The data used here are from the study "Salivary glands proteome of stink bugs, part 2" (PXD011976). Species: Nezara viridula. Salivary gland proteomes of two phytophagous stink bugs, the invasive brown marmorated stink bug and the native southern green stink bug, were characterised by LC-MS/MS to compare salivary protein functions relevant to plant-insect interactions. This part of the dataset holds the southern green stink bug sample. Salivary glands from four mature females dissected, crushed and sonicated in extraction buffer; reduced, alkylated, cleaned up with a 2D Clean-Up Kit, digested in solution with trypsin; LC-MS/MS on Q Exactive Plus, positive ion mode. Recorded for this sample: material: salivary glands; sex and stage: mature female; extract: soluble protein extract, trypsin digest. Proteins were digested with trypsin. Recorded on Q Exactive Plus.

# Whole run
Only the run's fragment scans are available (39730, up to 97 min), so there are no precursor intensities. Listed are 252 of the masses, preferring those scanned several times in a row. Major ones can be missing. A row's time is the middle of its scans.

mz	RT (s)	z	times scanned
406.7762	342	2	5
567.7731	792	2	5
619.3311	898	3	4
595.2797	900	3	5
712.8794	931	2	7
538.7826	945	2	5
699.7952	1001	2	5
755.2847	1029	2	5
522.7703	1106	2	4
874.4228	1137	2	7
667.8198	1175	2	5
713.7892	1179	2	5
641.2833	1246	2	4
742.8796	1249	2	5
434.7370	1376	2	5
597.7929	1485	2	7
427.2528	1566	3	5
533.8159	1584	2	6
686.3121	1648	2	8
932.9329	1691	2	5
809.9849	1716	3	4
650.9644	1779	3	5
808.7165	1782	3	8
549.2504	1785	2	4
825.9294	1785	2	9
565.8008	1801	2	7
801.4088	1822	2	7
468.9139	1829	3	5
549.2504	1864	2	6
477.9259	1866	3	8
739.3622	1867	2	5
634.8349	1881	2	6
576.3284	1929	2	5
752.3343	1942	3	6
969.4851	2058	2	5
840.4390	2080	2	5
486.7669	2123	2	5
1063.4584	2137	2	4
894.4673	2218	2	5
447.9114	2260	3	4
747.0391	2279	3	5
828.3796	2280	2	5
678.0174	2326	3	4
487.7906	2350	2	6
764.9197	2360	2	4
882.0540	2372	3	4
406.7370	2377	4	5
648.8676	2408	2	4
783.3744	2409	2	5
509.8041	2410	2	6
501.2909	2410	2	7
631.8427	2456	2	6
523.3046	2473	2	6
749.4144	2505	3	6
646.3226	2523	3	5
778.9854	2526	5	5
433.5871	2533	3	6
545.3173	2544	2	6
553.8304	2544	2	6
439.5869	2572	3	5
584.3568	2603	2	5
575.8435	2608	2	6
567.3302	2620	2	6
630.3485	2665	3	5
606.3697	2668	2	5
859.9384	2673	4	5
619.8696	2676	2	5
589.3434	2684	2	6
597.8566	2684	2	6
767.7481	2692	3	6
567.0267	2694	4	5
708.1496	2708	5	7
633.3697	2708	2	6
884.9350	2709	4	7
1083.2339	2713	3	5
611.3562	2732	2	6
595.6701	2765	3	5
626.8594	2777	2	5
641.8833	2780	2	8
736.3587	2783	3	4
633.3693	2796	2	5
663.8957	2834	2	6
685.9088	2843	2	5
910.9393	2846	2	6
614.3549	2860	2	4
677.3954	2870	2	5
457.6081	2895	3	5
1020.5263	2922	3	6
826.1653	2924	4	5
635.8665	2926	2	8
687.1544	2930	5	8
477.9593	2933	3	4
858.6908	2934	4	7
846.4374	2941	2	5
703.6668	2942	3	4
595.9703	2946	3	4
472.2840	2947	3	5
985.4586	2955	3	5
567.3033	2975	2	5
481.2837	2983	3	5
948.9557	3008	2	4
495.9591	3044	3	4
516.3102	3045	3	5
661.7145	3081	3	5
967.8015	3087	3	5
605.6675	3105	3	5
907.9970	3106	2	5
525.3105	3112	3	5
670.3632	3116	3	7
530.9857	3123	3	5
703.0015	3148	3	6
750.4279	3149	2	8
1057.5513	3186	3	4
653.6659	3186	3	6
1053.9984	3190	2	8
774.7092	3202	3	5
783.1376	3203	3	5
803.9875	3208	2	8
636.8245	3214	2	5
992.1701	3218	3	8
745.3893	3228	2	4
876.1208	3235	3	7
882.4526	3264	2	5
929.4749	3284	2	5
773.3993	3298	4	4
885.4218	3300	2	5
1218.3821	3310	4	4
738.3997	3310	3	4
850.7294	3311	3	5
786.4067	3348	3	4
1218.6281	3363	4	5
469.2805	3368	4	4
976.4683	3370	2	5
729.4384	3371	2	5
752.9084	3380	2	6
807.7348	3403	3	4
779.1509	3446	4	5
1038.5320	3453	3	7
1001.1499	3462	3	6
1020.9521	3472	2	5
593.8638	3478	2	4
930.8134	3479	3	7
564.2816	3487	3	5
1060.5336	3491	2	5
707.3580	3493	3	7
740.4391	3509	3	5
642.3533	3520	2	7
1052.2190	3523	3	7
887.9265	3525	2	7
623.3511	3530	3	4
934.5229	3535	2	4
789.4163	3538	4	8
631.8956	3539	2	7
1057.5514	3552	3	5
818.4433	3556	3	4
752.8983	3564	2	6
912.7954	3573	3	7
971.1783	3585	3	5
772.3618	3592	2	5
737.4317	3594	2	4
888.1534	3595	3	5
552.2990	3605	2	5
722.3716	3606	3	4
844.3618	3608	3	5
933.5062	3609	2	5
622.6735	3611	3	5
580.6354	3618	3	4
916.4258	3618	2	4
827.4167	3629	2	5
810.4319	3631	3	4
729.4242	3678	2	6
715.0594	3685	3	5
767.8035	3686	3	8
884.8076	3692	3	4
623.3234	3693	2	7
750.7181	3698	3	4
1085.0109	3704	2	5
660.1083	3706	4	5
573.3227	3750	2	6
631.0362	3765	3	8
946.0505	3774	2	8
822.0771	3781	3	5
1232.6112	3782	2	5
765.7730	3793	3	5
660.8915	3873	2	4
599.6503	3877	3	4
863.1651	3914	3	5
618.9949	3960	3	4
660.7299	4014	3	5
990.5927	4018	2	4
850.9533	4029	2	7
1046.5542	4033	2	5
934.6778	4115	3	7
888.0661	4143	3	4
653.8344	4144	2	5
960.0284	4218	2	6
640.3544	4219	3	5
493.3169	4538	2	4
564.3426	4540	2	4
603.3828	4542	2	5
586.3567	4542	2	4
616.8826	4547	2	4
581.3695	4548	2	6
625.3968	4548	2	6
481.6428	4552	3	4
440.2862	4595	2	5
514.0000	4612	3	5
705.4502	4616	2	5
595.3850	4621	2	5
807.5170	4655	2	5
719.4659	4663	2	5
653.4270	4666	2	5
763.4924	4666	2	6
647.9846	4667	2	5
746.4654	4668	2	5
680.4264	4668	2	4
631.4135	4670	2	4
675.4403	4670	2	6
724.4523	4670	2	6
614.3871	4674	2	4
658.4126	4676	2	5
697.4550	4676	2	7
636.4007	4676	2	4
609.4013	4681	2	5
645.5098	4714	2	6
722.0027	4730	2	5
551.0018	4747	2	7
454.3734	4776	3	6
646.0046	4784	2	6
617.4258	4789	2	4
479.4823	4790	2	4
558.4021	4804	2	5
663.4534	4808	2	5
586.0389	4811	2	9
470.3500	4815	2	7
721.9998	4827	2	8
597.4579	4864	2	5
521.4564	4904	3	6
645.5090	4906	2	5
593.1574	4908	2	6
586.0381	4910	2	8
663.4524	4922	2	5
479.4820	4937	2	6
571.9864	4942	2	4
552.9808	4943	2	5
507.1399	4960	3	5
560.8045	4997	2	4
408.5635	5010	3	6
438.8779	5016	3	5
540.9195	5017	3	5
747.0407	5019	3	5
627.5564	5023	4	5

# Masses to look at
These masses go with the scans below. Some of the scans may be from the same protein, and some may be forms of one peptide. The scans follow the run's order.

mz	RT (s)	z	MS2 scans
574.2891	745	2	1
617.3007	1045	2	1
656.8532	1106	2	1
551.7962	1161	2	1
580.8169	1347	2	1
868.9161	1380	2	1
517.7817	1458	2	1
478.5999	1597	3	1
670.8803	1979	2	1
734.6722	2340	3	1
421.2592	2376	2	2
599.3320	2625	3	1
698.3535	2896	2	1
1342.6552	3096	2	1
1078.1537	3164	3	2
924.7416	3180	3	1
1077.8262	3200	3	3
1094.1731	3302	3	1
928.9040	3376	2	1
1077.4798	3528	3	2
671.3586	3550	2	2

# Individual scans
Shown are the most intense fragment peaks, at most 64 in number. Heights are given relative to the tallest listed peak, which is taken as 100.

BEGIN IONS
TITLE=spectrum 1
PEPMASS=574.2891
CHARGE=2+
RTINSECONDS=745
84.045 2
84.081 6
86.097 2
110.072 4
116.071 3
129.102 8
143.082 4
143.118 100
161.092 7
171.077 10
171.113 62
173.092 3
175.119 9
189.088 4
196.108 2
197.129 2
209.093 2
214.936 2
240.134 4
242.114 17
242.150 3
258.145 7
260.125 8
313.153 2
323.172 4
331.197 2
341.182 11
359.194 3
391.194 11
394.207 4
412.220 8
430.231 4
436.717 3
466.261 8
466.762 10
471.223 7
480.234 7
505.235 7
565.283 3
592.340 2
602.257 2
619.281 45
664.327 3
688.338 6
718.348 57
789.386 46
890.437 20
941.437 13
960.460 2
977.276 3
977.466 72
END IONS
Putative peptide: AVSTAVNNSER
ID confidence: 0.99
Protein: Vinculin (NEZAVI_LOCUS1049, A0A9P0GZY2)
Identified fragments:
175.119  y1 +R
391.194  y3 +SE
505.235  y4 +N
619.281  y5 +N
718.348  y6 +V
789.386  y7 +A
890.437  y8 +T
977.466  y9 +S
171.113  b2 +AV
258.145  b3 +S
359.194  b4 +T
430.231  b5 +A
602.257  y5-NH3
436.717  y8-H2O²⁺
480.234  y9-H2O²⁺
240.134  b3-H2O
341.182  b4-H2O
412.220  b5-H2O
143.118  a2
331.197  a4
565.283  precursor-H2O²⁺
161.092  internal-ST-CO
171.077  internal-ST-H2O
173.092  internal-TA
189.088  internal-ST
242.114  internal-STA-H2O
260.125  internal-STA
84.045  E-H2O immonium

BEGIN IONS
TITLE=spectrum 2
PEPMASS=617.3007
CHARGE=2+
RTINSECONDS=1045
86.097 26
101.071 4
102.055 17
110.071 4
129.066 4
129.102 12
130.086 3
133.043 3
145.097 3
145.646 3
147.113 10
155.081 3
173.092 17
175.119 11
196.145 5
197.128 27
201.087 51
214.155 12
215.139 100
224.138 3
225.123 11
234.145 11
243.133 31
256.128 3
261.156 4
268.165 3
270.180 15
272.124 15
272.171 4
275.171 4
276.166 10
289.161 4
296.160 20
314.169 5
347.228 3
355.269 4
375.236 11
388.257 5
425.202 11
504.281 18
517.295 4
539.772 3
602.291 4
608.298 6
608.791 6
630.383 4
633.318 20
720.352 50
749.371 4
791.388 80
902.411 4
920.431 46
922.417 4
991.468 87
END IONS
Putative peptide: EIAEASEEVTR
ID confidence: 0.99
Protein: Vinculin (NEZAVI_LOCUS1049, A0A9P0GZY2)
Identified fragments:
175.119  y1 +R
276.166  y2 +T
375.236  y3 +V
504.281  y4 +E
633.318  y5 +E
720.352  y6 +S
791.388  y7 +A
920.431  y8 +E
991.468  y9 +A
243.133  b2 +EI
314.169  b3 +A
902.411  y8-H2O
225.123  b2-H2O
296.160  b3-H2O
425.202  b4-H2O
102.055  a1
215.139  a2
608.298  precursor-H2O²⁺
608.791  precursor-NH3²⁺
173.092  internal-AE-CO
201.087  internal-AE
272.124  internal-AEA
86.097  L/I immonium

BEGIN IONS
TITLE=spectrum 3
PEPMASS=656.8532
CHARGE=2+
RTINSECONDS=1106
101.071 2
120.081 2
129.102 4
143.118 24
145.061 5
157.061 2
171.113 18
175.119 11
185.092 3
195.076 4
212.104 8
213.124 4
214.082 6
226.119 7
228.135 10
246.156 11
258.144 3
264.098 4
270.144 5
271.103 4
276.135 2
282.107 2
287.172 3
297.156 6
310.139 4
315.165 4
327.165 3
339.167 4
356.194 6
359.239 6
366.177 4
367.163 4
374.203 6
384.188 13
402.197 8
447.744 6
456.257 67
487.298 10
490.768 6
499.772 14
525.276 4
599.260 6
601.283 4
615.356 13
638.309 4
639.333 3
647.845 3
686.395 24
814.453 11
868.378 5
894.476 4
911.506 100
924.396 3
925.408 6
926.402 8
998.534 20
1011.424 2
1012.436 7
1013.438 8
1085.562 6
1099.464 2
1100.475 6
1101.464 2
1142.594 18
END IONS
Putative peptide: GLGSSPQAQQIAR
ID confidence: 0.99
Protein: Vinculin (NEZAVI_LOCUS1049, A0A9P0GZY2)
Identified fragments:
175.119  y1 +R
246.156  y2 +A
359.239  y3 +I
487.298  y4 +Q
615.356  y5 +Q
686.395  y6 +A
814.453  y7 +Q
911.506  y8 +P
456.257  y8²⁺
998.534  y9 +S
499.772  y9²⁺
1085.562  y10 +S
1142.594  y11 +G
171.113  b2 +GL
228.135  b3 +G
315.165  b4 +S
402.197  b5 +S
894.476  y8-NH3
447.744  y8-NH3²⁺
490.768  y9-H2O²⁺
297.156  b4-H2O
384.188  b5-H2O
143.118  a2
287.172  a4
374.203  a5
647.845  precursor-H2O²⁺
145.061  internal-GS
185.092  internal-SP
226.119  internal-PQ
258.144  internal-LGS
101.071  Q immonium

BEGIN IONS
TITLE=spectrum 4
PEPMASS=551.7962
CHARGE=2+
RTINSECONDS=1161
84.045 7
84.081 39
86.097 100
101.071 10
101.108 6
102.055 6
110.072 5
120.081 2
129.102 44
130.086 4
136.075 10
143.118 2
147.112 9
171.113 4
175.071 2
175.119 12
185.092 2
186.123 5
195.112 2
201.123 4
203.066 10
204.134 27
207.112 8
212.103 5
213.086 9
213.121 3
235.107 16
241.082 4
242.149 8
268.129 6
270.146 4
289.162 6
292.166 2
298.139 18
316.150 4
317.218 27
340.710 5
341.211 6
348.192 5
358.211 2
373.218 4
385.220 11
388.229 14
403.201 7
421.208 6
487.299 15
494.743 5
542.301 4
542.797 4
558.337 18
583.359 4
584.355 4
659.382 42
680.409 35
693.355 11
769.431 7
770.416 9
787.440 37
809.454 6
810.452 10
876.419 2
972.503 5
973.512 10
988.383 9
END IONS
Putative peptide: DSIQTAVVNR
ID confidence: 0.99
Protein: Vinculin (NEZAVI_LOCUS1049, A0A9P0GZY2)
Identified fragments:
175.119  y1 +R
289.162  y2 +N
388.229  y3 +V
487.299  y4 +V
558.337  y5 +A
659.382  y6 +T
787.440  y7 +Q
203.066  b2 +DS
316.150  b3 +I
769.431  y7-H2O
770.416  y7-NH3
385.220  y7-H2O²⁺
298.139  b3-H2O
175.071  a2
143.118  internal-AV-CO
171.113  internal-AV
201.123  internal-SI
242.149  internal-IQ
84.045  Q-NH3 immonium
86.097  L/I immonium
101.071  Q immonium

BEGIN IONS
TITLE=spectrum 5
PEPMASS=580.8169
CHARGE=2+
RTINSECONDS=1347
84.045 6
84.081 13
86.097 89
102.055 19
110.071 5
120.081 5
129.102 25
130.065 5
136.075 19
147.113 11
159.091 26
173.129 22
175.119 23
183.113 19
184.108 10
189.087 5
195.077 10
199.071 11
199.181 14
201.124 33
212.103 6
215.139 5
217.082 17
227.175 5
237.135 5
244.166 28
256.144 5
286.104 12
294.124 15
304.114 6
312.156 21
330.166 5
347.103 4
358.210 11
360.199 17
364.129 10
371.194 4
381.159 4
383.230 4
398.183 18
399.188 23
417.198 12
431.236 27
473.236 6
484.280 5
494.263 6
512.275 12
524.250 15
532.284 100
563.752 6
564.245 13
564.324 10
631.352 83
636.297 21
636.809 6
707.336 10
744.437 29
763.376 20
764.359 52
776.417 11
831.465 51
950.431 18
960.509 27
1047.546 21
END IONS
Putative peptide: LSESLVTAANR
ID confidence: 0.99
Protein: Vinculin (NEZAVI_LOCUS1049, A0A9P0GZY2)
Identified fragments:
175.119  y1 +R
360.199  y3 +AN
431.236  y4 +A
532.284  y5 +T
631.352  y6 +V
744.437  y7 +L
831.465  y8 +S
960.509  y9 +E
1047.546  y10 +S
201.124  b2 +LS
330.166  b3 +E
417.198  b4 +S
183.113  b2-H2O
312.156  b3-H2O
399.188  b4-H2O
512.275  b5-H2O
173.129  a2
189.087  internal-SE-CO
199.071  internal-SE-H2O
217.082  internal-SE
286.104  internal-SES-H2O
304.114  internal-SES
84.045  E-H2O immonium
86.097  L/I immonium
102.055  E immonium

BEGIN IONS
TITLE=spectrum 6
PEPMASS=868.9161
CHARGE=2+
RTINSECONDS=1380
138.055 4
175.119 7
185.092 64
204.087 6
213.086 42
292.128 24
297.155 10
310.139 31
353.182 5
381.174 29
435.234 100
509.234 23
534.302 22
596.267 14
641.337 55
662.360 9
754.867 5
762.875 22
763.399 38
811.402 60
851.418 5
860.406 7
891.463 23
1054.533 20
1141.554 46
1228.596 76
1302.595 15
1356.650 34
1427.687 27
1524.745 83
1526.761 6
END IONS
Putative peptide: DPPAQSSYQTQVPYR
ID confidence: 0.99
Protein: Uncharacterized protein (NEZAVI_LOCUS10562, A0A9P0HH01)
Identified fragments:
175.119  y1 +R
435.234  y3 +PY
534.302  y4 +V
662.360  y5 +Q
891.463  y7 +QT
1054.533  y8 +Y
1141.554  y9 +S
1228.596  y10 +S
1356.650  y11 +Q
1427.687  y12 +A
1524.745  y13 +P
762.875  y13²⁺
811.402  y14²⁺ +P
213.086  b2 +DP
310.139  b3 +P
381.174  b4 +A
509.234  b5 +Q
596.267  b6 +S
1302.595  b12
292.128  b3-H2O
185.092  a2
353.182  a4
860.406  precursor-NH3²⁺
297.155  internal-PAQ

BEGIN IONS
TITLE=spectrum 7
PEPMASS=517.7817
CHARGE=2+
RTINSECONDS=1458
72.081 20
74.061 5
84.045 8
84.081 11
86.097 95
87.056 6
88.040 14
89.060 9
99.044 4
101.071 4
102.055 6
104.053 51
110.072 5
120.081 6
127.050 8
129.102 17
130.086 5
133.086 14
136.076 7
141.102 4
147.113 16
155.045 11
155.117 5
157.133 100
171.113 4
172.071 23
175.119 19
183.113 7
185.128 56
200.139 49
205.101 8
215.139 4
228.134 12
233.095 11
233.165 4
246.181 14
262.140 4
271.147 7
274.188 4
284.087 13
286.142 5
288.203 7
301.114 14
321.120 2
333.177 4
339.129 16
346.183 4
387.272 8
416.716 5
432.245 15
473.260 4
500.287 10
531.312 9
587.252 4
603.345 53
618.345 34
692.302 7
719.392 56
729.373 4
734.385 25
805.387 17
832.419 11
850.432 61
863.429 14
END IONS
Putative peptide: ALMTSVGEVK
ID confidence: 0.99
Protein: Vinculin (NEZAVI_LOCUS1049, A0A9P0GZY2)
Identified fragments:
147.113  y1 +K
246.181  y2 +V
432.245  y4 +GE
531.312  y5 +V
618.345  y6 +S
719.392  y7 +T
850.432  y8 +M
185.128  b2 +AL
129.102  y1-H2O
130.086  y1-NH3
832.419  y8-H2O
416.716  y8-H2O²⁺
473.260  y9-H2O²⁺
157.133  a2
205.101  internal-MT-CO
233.095  internal-MT
72.081  V immonium
74.061  T immonium
84.045  E-H2O immonium
84.081  K-NH3 immonium
86.097  L/I immonium
102.055  E immonium
104.053  M immonium
Likely also present: GNEMSEVLR, 2+, precursor 517.75. Ions: b2 172.071, y1 175.119, y2 288.203, b3 301.114, y3 387.272, y5 603.345, y6 734.385, y7 863.429

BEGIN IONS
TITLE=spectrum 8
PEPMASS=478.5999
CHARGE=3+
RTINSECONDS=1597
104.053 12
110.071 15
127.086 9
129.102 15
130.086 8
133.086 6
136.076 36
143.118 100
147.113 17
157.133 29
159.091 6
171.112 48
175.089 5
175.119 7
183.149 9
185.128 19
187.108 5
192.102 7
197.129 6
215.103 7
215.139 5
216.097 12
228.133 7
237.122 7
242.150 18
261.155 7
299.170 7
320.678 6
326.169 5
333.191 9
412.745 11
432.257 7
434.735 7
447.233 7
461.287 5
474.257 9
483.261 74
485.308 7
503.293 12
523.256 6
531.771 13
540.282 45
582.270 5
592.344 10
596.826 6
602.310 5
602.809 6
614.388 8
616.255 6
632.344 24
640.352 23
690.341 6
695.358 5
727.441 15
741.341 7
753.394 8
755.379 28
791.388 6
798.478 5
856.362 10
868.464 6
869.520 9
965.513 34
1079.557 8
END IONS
Putative peptide: AVAINPLDHAAVSR
ID confidence: 0.99
Protein: Vinculin (NEZAVI_LOCUS1049, A0A9P0GZY2)
Identified fragments:
175.119  y1 +R
432.257  y4 +AVS
503.293  y5 +A
640.352  y6 +H
320.678  y6²⁺
755.379  y7 +D
868.464  y8 +L
434.735  y8²⁺
965.513  y9 +P
483.261  y9²⁺
1079.557  y10 +N
540.282  y10²⁺
596.826  y11²⁺ +I
632.344  y12²⁺ +A
171.112  b2 +AV
242.150  b3 +A
474.257  y9-H2O²⁺
531.771  y10-NH3²⁺
143.118  a2
157.133  internal-AI-CO
185.128  internal-AI
187.108  internal-VS
228.133  internal-IN
299.170  internal-AIN
326.169  internal-PLD
110.071  H immonium

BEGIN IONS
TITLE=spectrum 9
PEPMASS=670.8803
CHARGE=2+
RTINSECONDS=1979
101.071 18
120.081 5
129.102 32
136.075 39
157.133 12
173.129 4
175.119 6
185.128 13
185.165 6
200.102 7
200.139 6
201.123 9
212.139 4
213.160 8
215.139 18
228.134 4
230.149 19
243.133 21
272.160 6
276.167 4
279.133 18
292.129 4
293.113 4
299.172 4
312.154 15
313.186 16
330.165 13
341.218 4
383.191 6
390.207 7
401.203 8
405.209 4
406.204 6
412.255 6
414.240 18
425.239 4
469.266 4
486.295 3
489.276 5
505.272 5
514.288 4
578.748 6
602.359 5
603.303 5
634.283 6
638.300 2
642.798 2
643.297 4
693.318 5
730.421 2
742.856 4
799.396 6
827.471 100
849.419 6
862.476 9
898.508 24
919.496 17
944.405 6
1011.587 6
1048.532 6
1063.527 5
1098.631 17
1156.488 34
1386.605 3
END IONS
Putative peptide: LESLAPQLVSAGR
ID confidence: 0.99
Protein: Vinculin (NEZAVI_LOCUS1049, A0A9P0GZY2)
Identified fragments:
175.119  y1 +R
390.207  y4 +SAG
489.276  y5 +V
602.359  y6 +L
730.421  y7 +Q
827.471  y8 +P
414.240  y8²⁺
898.508  y9 +A
1011.587  y10 +L
1098.631  y11 +S
243.133  b2 +LE
330.165  b3 +S
514.288  b5 +LA
312.154  b3-H2O
425.239  b4-H2O
215.139  a2
272.160  internal-SLA
341.218  internal-QLV
401.203  internal-ESLA
101.071  Q immonium

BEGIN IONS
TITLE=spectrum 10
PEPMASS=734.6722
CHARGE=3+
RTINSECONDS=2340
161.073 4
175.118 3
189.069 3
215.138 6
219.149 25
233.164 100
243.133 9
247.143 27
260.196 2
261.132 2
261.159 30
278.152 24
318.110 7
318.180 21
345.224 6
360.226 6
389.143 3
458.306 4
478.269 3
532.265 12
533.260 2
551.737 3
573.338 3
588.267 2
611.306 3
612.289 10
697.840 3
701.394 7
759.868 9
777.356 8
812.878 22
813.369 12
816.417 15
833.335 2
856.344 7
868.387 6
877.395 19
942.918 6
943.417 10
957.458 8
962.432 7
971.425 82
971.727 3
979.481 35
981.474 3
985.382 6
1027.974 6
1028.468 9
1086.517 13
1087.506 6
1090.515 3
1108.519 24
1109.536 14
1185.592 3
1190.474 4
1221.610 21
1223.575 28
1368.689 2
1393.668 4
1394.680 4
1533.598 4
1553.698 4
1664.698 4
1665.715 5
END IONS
Putative peptide: FLGMEAC(cam)GIHETTYNSIMK
ID confidence: 0.99
Protein: Actin (NEZAVI_LOCUS2516, A0A9P0EAR5)
Identified fragments:
278.152  y2 +MK
478.269  y4 +SI
957.458  y8
1086.517  y9 +E
1223.575  y10 +H
612.289  y10²⁺
1393.668  y12 +GI
1553.698  y13 +C(cam)
777.356  y13²⁺
812.878  y14²⁺ +A
877.395  y15²⁺ +E
942.918  y16²⁺ +M
971.425  y17²⁺ +G
1027.974  y18²⁺ +L
261.159  b2 +FL
318.180  b3 +G
868.387  y15-H2O²⁺
962.432  y17-H2O²⁺
233.164  a2
161.073  internal-GM-CO
189.069  internal-GM
318.110  internal-GME
943.417  y16²⁺ 13C
1028.468  y18²⁺ 13C
1394.680  y12 13C

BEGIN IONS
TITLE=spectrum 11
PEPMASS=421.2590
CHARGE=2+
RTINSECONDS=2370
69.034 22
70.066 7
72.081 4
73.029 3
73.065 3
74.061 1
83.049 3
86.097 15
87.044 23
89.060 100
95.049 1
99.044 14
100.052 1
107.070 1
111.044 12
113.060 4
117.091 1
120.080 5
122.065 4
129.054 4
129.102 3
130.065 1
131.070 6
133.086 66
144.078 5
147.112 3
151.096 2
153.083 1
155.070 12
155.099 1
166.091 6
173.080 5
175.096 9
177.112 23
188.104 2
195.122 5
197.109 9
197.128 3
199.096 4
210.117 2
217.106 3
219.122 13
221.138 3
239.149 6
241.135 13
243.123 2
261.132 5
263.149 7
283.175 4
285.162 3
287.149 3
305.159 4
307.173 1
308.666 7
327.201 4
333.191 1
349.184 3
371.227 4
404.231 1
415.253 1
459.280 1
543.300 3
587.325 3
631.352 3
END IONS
Putative peptide: not identified

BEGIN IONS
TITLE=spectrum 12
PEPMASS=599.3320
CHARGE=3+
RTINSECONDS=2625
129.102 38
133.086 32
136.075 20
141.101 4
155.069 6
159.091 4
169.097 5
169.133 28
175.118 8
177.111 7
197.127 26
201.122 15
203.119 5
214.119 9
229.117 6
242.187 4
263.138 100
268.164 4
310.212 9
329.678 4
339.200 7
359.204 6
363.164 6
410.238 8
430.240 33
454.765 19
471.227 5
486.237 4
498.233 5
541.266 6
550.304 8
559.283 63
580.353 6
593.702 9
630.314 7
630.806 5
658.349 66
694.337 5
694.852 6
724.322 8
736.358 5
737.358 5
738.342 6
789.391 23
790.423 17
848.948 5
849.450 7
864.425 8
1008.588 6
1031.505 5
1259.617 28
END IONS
Putative peptide: VPVIKPMELMVEASPR
ID confidence: 0.99
Protein: Serine/threonine-protein phosphatase 2A 55 kDa regulatory subunit B (NEZAVI_LOCUS6467, A0A9P0MMK8)
Identified fragments:
175.118  y1 +R
359.204  y3 +SP
430.240  y4 +A
559.283  y5 +E
658.349  y6 +V
329.678  y6²⁺
789.391  y7 +M
1031.505  y9 +EL
1259.617  y11 +PM
630.314  y11²⁺
848.948  y15²⁺
197.127  b2 +VP
541.266  y5-H2O
169.133  a2
201.122  internal-VE-CO
229.117  internal-VE
242.187  internal-IK
310.212  internal-PVI
471.227  internal-PMEL
486.237  internal-KPME
849.450  y15²⁺ 13C

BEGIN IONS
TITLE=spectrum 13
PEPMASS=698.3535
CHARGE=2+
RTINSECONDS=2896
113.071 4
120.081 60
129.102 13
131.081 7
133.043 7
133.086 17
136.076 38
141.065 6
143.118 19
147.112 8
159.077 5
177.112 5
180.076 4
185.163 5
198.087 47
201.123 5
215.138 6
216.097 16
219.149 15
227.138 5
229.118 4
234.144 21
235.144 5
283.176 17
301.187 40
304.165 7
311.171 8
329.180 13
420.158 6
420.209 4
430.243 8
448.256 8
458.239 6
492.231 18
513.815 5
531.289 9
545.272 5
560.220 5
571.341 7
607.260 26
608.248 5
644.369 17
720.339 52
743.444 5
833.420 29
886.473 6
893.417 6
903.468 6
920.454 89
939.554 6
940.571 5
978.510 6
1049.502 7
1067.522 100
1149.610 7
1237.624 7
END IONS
Putative peptide: no reliable match

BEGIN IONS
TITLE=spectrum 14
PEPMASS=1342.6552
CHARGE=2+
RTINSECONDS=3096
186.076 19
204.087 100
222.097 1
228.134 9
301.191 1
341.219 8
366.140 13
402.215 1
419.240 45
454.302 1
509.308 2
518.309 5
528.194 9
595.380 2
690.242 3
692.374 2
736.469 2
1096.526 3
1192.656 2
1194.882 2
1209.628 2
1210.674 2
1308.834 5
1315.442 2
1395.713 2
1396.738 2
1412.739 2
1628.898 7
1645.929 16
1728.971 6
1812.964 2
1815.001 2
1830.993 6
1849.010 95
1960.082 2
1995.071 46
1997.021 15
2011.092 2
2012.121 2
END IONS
Putative peptide: no reliable match

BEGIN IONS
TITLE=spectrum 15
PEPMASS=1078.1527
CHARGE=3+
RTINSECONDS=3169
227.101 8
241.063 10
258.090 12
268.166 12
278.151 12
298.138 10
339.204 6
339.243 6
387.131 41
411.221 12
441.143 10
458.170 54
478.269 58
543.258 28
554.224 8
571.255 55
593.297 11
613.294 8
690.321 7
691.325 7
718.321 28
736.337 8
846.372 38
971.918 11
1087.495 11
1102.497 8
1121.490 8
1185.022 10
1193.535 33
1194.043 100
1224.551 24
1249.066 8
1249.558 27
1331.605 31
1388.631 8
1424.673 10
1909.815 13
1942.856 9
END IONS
Putative peptide: C(cam)PEALFQPSFLGMEAC(cam)GIHETTYN(deam)SIMK
ID confidence: 0.90
Protein: Actin (NEZAVI_LOCUS2516, A0A9P0EAR5)
Identified fragments:
278.151  y2 +MK
478.269  y4 +SI
593.297  y5 +N(deam)
1087.495  y9
1224.551  y10 +H
1942.856  y17
971.918  y17²⁺
1194.043  y21²⁺
1331.605  y23²⁺ +FQ
258.090  b2 +C(cam)P
387.131  b3 +E
458.170  b4 +A
571.255  b5 +L
718.321  b6 +F
846.372  b7 +Q
1185.022  y21-H2O²⁺
1249.066  y22-H2O²⁺
1249.558  y22-NH3²⁺
543.258  a5
227.101  internal-PE
298.138  internal-PEA
411.221  internal-PEAL

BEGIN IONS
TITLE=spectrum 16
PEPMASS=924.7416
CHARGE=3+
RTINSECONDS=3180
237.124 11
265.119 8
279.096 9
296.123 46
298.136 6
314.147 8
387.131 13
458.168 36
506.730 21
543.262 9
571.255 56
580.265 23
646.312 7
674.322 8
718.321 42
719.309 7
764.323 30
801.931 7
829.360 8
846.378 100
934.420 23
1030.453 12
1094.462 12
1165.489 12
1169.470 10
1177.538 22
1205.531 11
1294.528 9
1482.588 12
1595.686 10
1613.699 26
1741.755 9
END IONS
Compared with scan 15, the neutral mass is about 460.23 Da lighter. Shared peaks include that scan's b3, b4, b5, b6 and b7. Moved by the same mass: scan 15's y10 to 764.323 (y6 here).
Putative peptide: C(cam)PEALFQPSFLGMEAC(cam)GIHETTYN
ID confidence: 0.99
Protein: Actin (NEZAVI_LOCUS2516, A0A9P0EAR5)
Identified fragments:
296.123  y2 +YN
764.323  y6
934.420  y8 +GI
1094.462  y9 +C(cam)
1165.489  y10 +A
1294.528  y11 +E
1482.588  y13 +GM
1595.686  y14 +L
387.131  b3 +C(cam)PE
458.168  b4 +A
571.255  b5 +L
718.321  b6 +F
846.378  b7 +Q
1030.453  b9 +PS
1177.538  b10 +F
279.096  y2-NH3
829.360  b7-NH3
237.124  internal-TY-CO
265.119  internal-TY

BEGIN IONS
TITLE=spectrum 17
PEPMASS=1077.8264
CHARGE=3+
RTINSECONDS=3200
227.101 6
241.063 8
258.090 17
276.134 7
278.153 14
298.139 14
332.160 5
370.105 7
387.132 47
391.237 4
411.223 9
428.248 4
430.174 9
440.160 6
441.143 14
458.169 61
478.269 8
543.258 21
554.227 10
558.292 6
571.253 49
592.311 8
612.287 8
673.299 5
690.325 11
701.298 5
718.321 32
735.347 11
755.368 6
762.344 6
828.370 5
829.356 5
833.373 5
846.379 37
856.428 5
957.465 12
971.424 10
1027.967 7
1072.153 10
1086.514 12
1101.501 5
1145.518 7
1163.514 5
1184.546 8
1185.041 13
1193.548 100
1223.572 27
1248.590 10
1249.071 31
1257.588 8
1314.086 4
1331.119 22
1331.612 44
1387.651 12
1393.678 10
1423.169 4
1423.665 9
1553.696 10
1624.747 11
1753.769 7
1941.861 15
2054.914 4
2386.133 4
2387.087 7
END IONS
Against scan 15, this peptide measures about 0.98 Da lighter. Recurring here: that scan's b2, b3, b4, b5, b6, b7, y2 and y4. Moved by the same mass, divided by the ion's charge: that scan's y5 to 592.311, y9 to 1086.514, y10 to 1223.572, y17 to 1941.861, y17²⁺ to 971.424.
Putative peptide: C(cam)PEALFQPSFLGMEAC(cam)GIHETTYNSIMK
ID confidence: 0.99
Protein: Actin (NEZAVI_LOCUS2516, A0A9P0EAR5)
Identified fragments:
278.153  y2 +MK
391.237  y3 +I
478.269  y4 +S
592.311  y5 +N
755.368  y6 +Y
856.428  y7 +T
957.465  y8 +T
1086.514  y9 +E
1223.572  y10 +H
612.287  y10²⁺
1393.678  y12 +GI
1553.696  y13 +C(cam)
1624.747  y14 +A
1753.769  y15 +E
1941.861  y17 +GM
971.424  y17²⁺
2054.914  y18 +L
1027.967  y18²⁺
1101.501  y19²⁺ +F
1193.548  y21²⁺ +PS
1257.588  y22²⁺ +Q
1331.119  y23²⁺ +F
1387.651  y24²⁺ +L
1423.169  y25²⁺ +A
258.090  b2 +C(cam)P
387.132  b3 +E
458.169  b4 +A
571.253  b5 +L
718.321  b6 +F
846.379  b7 +Q
1184.546  y21-H2O²⁺
1185.041  y21-NH3²⁺
1249.071  y22-NH3²⁺
440.160  b4-H2O
828.370  b7-H2O
829.356  b7-NH3
430.174  a4
543.258  a5
690.325  a6
1072.153  precursor-NH3³⁺
227.101  internal-PE
276.134  internal-FQ
298.139  internal-PEA
332.160  internal-PSF
411.223  internal-PEAL
558.292  internal-PEALF
1331.612  y23²⁺ 13C
1423.665  y25²⁺ 13C

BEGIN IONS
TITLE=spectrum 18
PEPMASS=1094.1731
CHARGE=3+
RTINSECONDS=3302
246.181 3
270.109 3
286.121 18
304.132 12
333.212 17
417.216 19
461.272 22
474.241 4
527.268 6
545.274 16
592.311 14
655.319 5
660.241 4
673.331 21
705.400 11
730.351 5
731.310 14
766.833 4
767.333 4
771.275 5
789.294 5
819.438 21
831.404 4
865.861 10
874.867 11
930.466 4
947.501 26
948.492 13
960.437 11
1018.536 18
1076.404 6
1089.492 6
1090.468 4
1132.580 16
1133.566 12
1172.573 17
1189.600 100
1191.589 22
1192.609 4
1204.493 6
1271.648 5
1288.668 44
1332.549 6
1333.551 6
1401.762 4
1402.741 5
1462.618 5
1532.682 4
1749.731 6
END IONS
Putative peptide: ATMLGAQGTEEDQEATDMLVGNAQNLMQSVK
ID confidence: 0.99
Protein: Vinculin (NEZAVI_LOCUS1049, A0A9P0GZY2)
Identified fragments:
246.181  y2 +VK
333.212  y3 +S
461.272  y4 +Q
592.311  y5 +M
705.400  y6 +L
819.438  y7 +N
947.501  y8 +Q
1018.536  y9 +A
1132.580  y10 +N
1189.600  y11 +G
1288.668  y12 +V
1401.762  y13 +L
304.132  b3 +ATM
417.216  b4 +L
474.241  b5 +G
545.274  b6 +A
673.331  b7 +Q
730.351  b8 +G
831.404  b9 +T
960.437  b10 +E
1089.492  b11 +E
930.466  y8-NH3
1172.573  y11-NH3
1271.648  y12-NH3
286.121  b3-H2O
527.268  b6-H2O
655.319  b7-H2O

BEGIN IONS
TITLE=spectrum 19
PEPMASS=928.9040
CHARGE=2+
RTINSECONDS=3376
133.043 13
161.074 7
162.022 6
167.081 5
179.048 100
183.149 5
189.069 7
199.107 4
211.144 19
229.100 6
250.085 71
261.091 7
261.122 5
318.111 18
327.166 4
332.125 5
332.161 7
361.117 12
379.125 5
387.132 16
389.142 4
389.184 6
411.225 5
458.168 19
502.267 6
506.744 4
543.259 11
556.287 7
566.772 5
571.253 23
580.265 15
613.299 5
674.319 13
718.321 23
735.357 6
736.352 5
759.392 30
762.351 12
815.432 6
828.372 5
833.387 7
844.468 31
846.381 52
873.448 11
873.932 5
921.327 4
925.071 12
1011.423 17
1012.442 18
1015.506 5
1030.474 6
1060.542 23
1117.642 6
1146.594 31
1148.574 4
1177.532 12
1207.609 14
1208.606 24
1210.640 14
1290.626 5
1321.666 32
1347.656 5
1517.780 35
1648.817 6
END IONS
Against scan 16, this peptide measures about 915.41 Da lighter. The peaks in common include that scan's b3, b4, b5, b6, b7, b9 and b10. Moved by the same mass: scan 16's y9 to 179.048 (y1 here), y10 to 250.085 (y2 here), y11 to 379.125 (y3 here).
Putative peptide: C(cam)PEALFQPSFLGMEAC(cam)
ID confidence: 0.99
Protein: Actin (NEZAVI_LOCUS2516, A0A9P0EAR5)
Identified fragments:
179.048  y1 +C(cam)
250.085  y2 +A
379.125  y3 +E
1011.423  y9
387.132  b3 +C(cam)PE
458.168  b4 +A
571.253  b5 +L
718.321  b6 +F
846.381  b7 +Q
1030.474  b9 +PS
1177.532  b10 +F
1290.626  b11 +L
1347.656  b12 +G
361.117  y3-H2O
828.372  b7-H2O
1012.442  b9-H2O
133.043  a1
543.259  a5
161.074  internal-GM-CO
189.069  internal-GM
261.091  internal-ME
318.111  internal-GME
332.125  internal-MEA
332.161  internal-PSF
411.225  internal-PEAL
502.267  internal-PSFLG

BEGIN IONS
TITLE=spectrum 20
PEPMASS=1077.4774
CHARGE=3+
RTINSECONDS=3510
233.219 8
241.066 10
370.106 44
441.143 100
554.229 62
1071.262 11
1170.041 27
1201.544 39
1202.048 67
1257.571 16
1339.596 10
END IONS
Putative peptide: C(pyrocam)PEALFQPSFLGMEAC(cam)GIHETTYNSIM(ox)K
ID confidence: 0.20
Alternative assignments: C(pyrocam)PEALFQPSFLGM(ox)EAC(cam)GIHETTYNSIMK (0.20)
Same sequence; the site is what is uncertain.
Protein: Actin (NEZAVI_LOCUS2516, A0A9P0EAR5), if the peptide is right
Identified fragments (best match):
1201.544  y21²⁺
241.066  b2 +C(pyrocam)P
370.106  b3 +E
441.143  b4 +A
554.229  b5 +L
1202.048  y21²⁺ 13C

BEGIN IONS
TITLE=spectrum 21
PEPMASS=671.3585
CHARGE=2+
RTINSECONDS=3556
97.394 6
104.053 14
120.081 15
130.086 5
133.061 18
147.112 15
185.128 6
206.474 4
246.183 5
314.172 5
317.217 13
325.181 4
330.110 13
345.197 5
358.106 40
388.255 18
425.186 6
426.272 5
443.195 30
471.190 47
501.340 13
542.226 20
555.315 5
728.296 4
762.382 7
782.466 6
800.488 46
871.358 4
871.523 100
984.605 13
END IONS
Putative peptide: no peptide assigned

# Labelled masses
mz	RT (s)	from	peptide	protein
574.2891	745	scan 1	AVSTAVNNSER	Vinculin (A0A9P0GZY2)
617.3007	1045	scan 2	EIAEASEEVTR	Vinculin (A0A9P0GZY2)
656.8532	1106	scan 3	GLGSSPQAQQIAR	Vinculin (A0A9P0GZY2)
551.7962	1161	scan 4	DSIQTAVVNR	Vinculin (A0A9P0GZY2)
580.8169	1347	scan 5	LSESLVTAANR	Vinculin (A0A9P0GZY2)
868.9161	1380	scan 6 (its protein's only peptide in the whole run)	DPPAQSSYQTQVPYR	Uncharacterized protein (A0A9P0HH01) (rests on one peptide)
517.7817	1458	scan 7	ALMTSVGEVK	Vinculin (A0A9P0GZY2)
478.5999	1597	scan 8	AVAINPLDHAAVSR	Vinculin (A0A9P0GZY2)
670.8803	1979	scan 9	LESLAPQLVSAGR	Vinculin (A0A9P0GZY2)
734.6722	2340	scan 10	FLGMEAC(cam)GIHETTYNSIMK	Actin (A0A9P0EAR5)
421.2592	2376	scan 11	unknown	-
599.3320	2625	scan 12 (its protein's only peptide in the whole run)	VPVIKPMELMVEASPR	Serine/threonine-protein phosphatase 2A 55 kDa regulatory subunit B (A0A9P0MMK8) (rests on one peptide)
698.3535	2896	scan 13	unknown	-
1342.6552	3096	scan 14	unknown	-
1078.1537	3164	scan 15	C(cam)PEALFQPSFLGMEAC(cam)GIHETTYN(deam)SIMK	Actin (A0A9P0EAR5)
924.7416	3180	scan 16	C(cam)PEALFQPSFLGMEAC(cam)GIHETTYN	Actin (A0A9P0EAR5)
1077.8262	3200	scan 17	C(cam)PEALFQPSFLGMEAC(cam)GIHETTYNSIMK	Actin (A0A9P0EAR5)
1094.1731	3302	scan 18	ATMLGAQGTEEDQEATDMLVGNAQNLMQSVK	Vinculin (A0A9P0GZY2)
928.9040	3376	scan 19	C(cam)PEALFQPSFLGMEAC(cam)	Actin (A0A9P0EAR5)
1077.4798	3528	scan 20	C(pyrocam)PEALFQPSFLGMEAC(cam)GIHETTYNSIM(ox)K (only a guess)	Actin (A0A9P0EAR5), if the peptide is right
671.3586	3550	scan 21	unknown	-

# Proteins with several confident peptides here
- Scans 1, 2, 3, 4, 5, 7, 8, 9 and 18: 9 peptides of Vinculin (NEZAVI_LOCUS1049, A0A9P0GZY2). These scans cover residues 365-375, 454-466, 477-486, 550-573, 696-709, 716-725, 893-903 and 943-973 of its 1005 residues.
- Scans 10, 15, 16, 17 and 19: 4 peptides of Actin (NEZAVI_LOCUS2516, A0A9P0EAR5). These scans cover residues 258-285 of its 376 residues. Scan 20 may belong here too.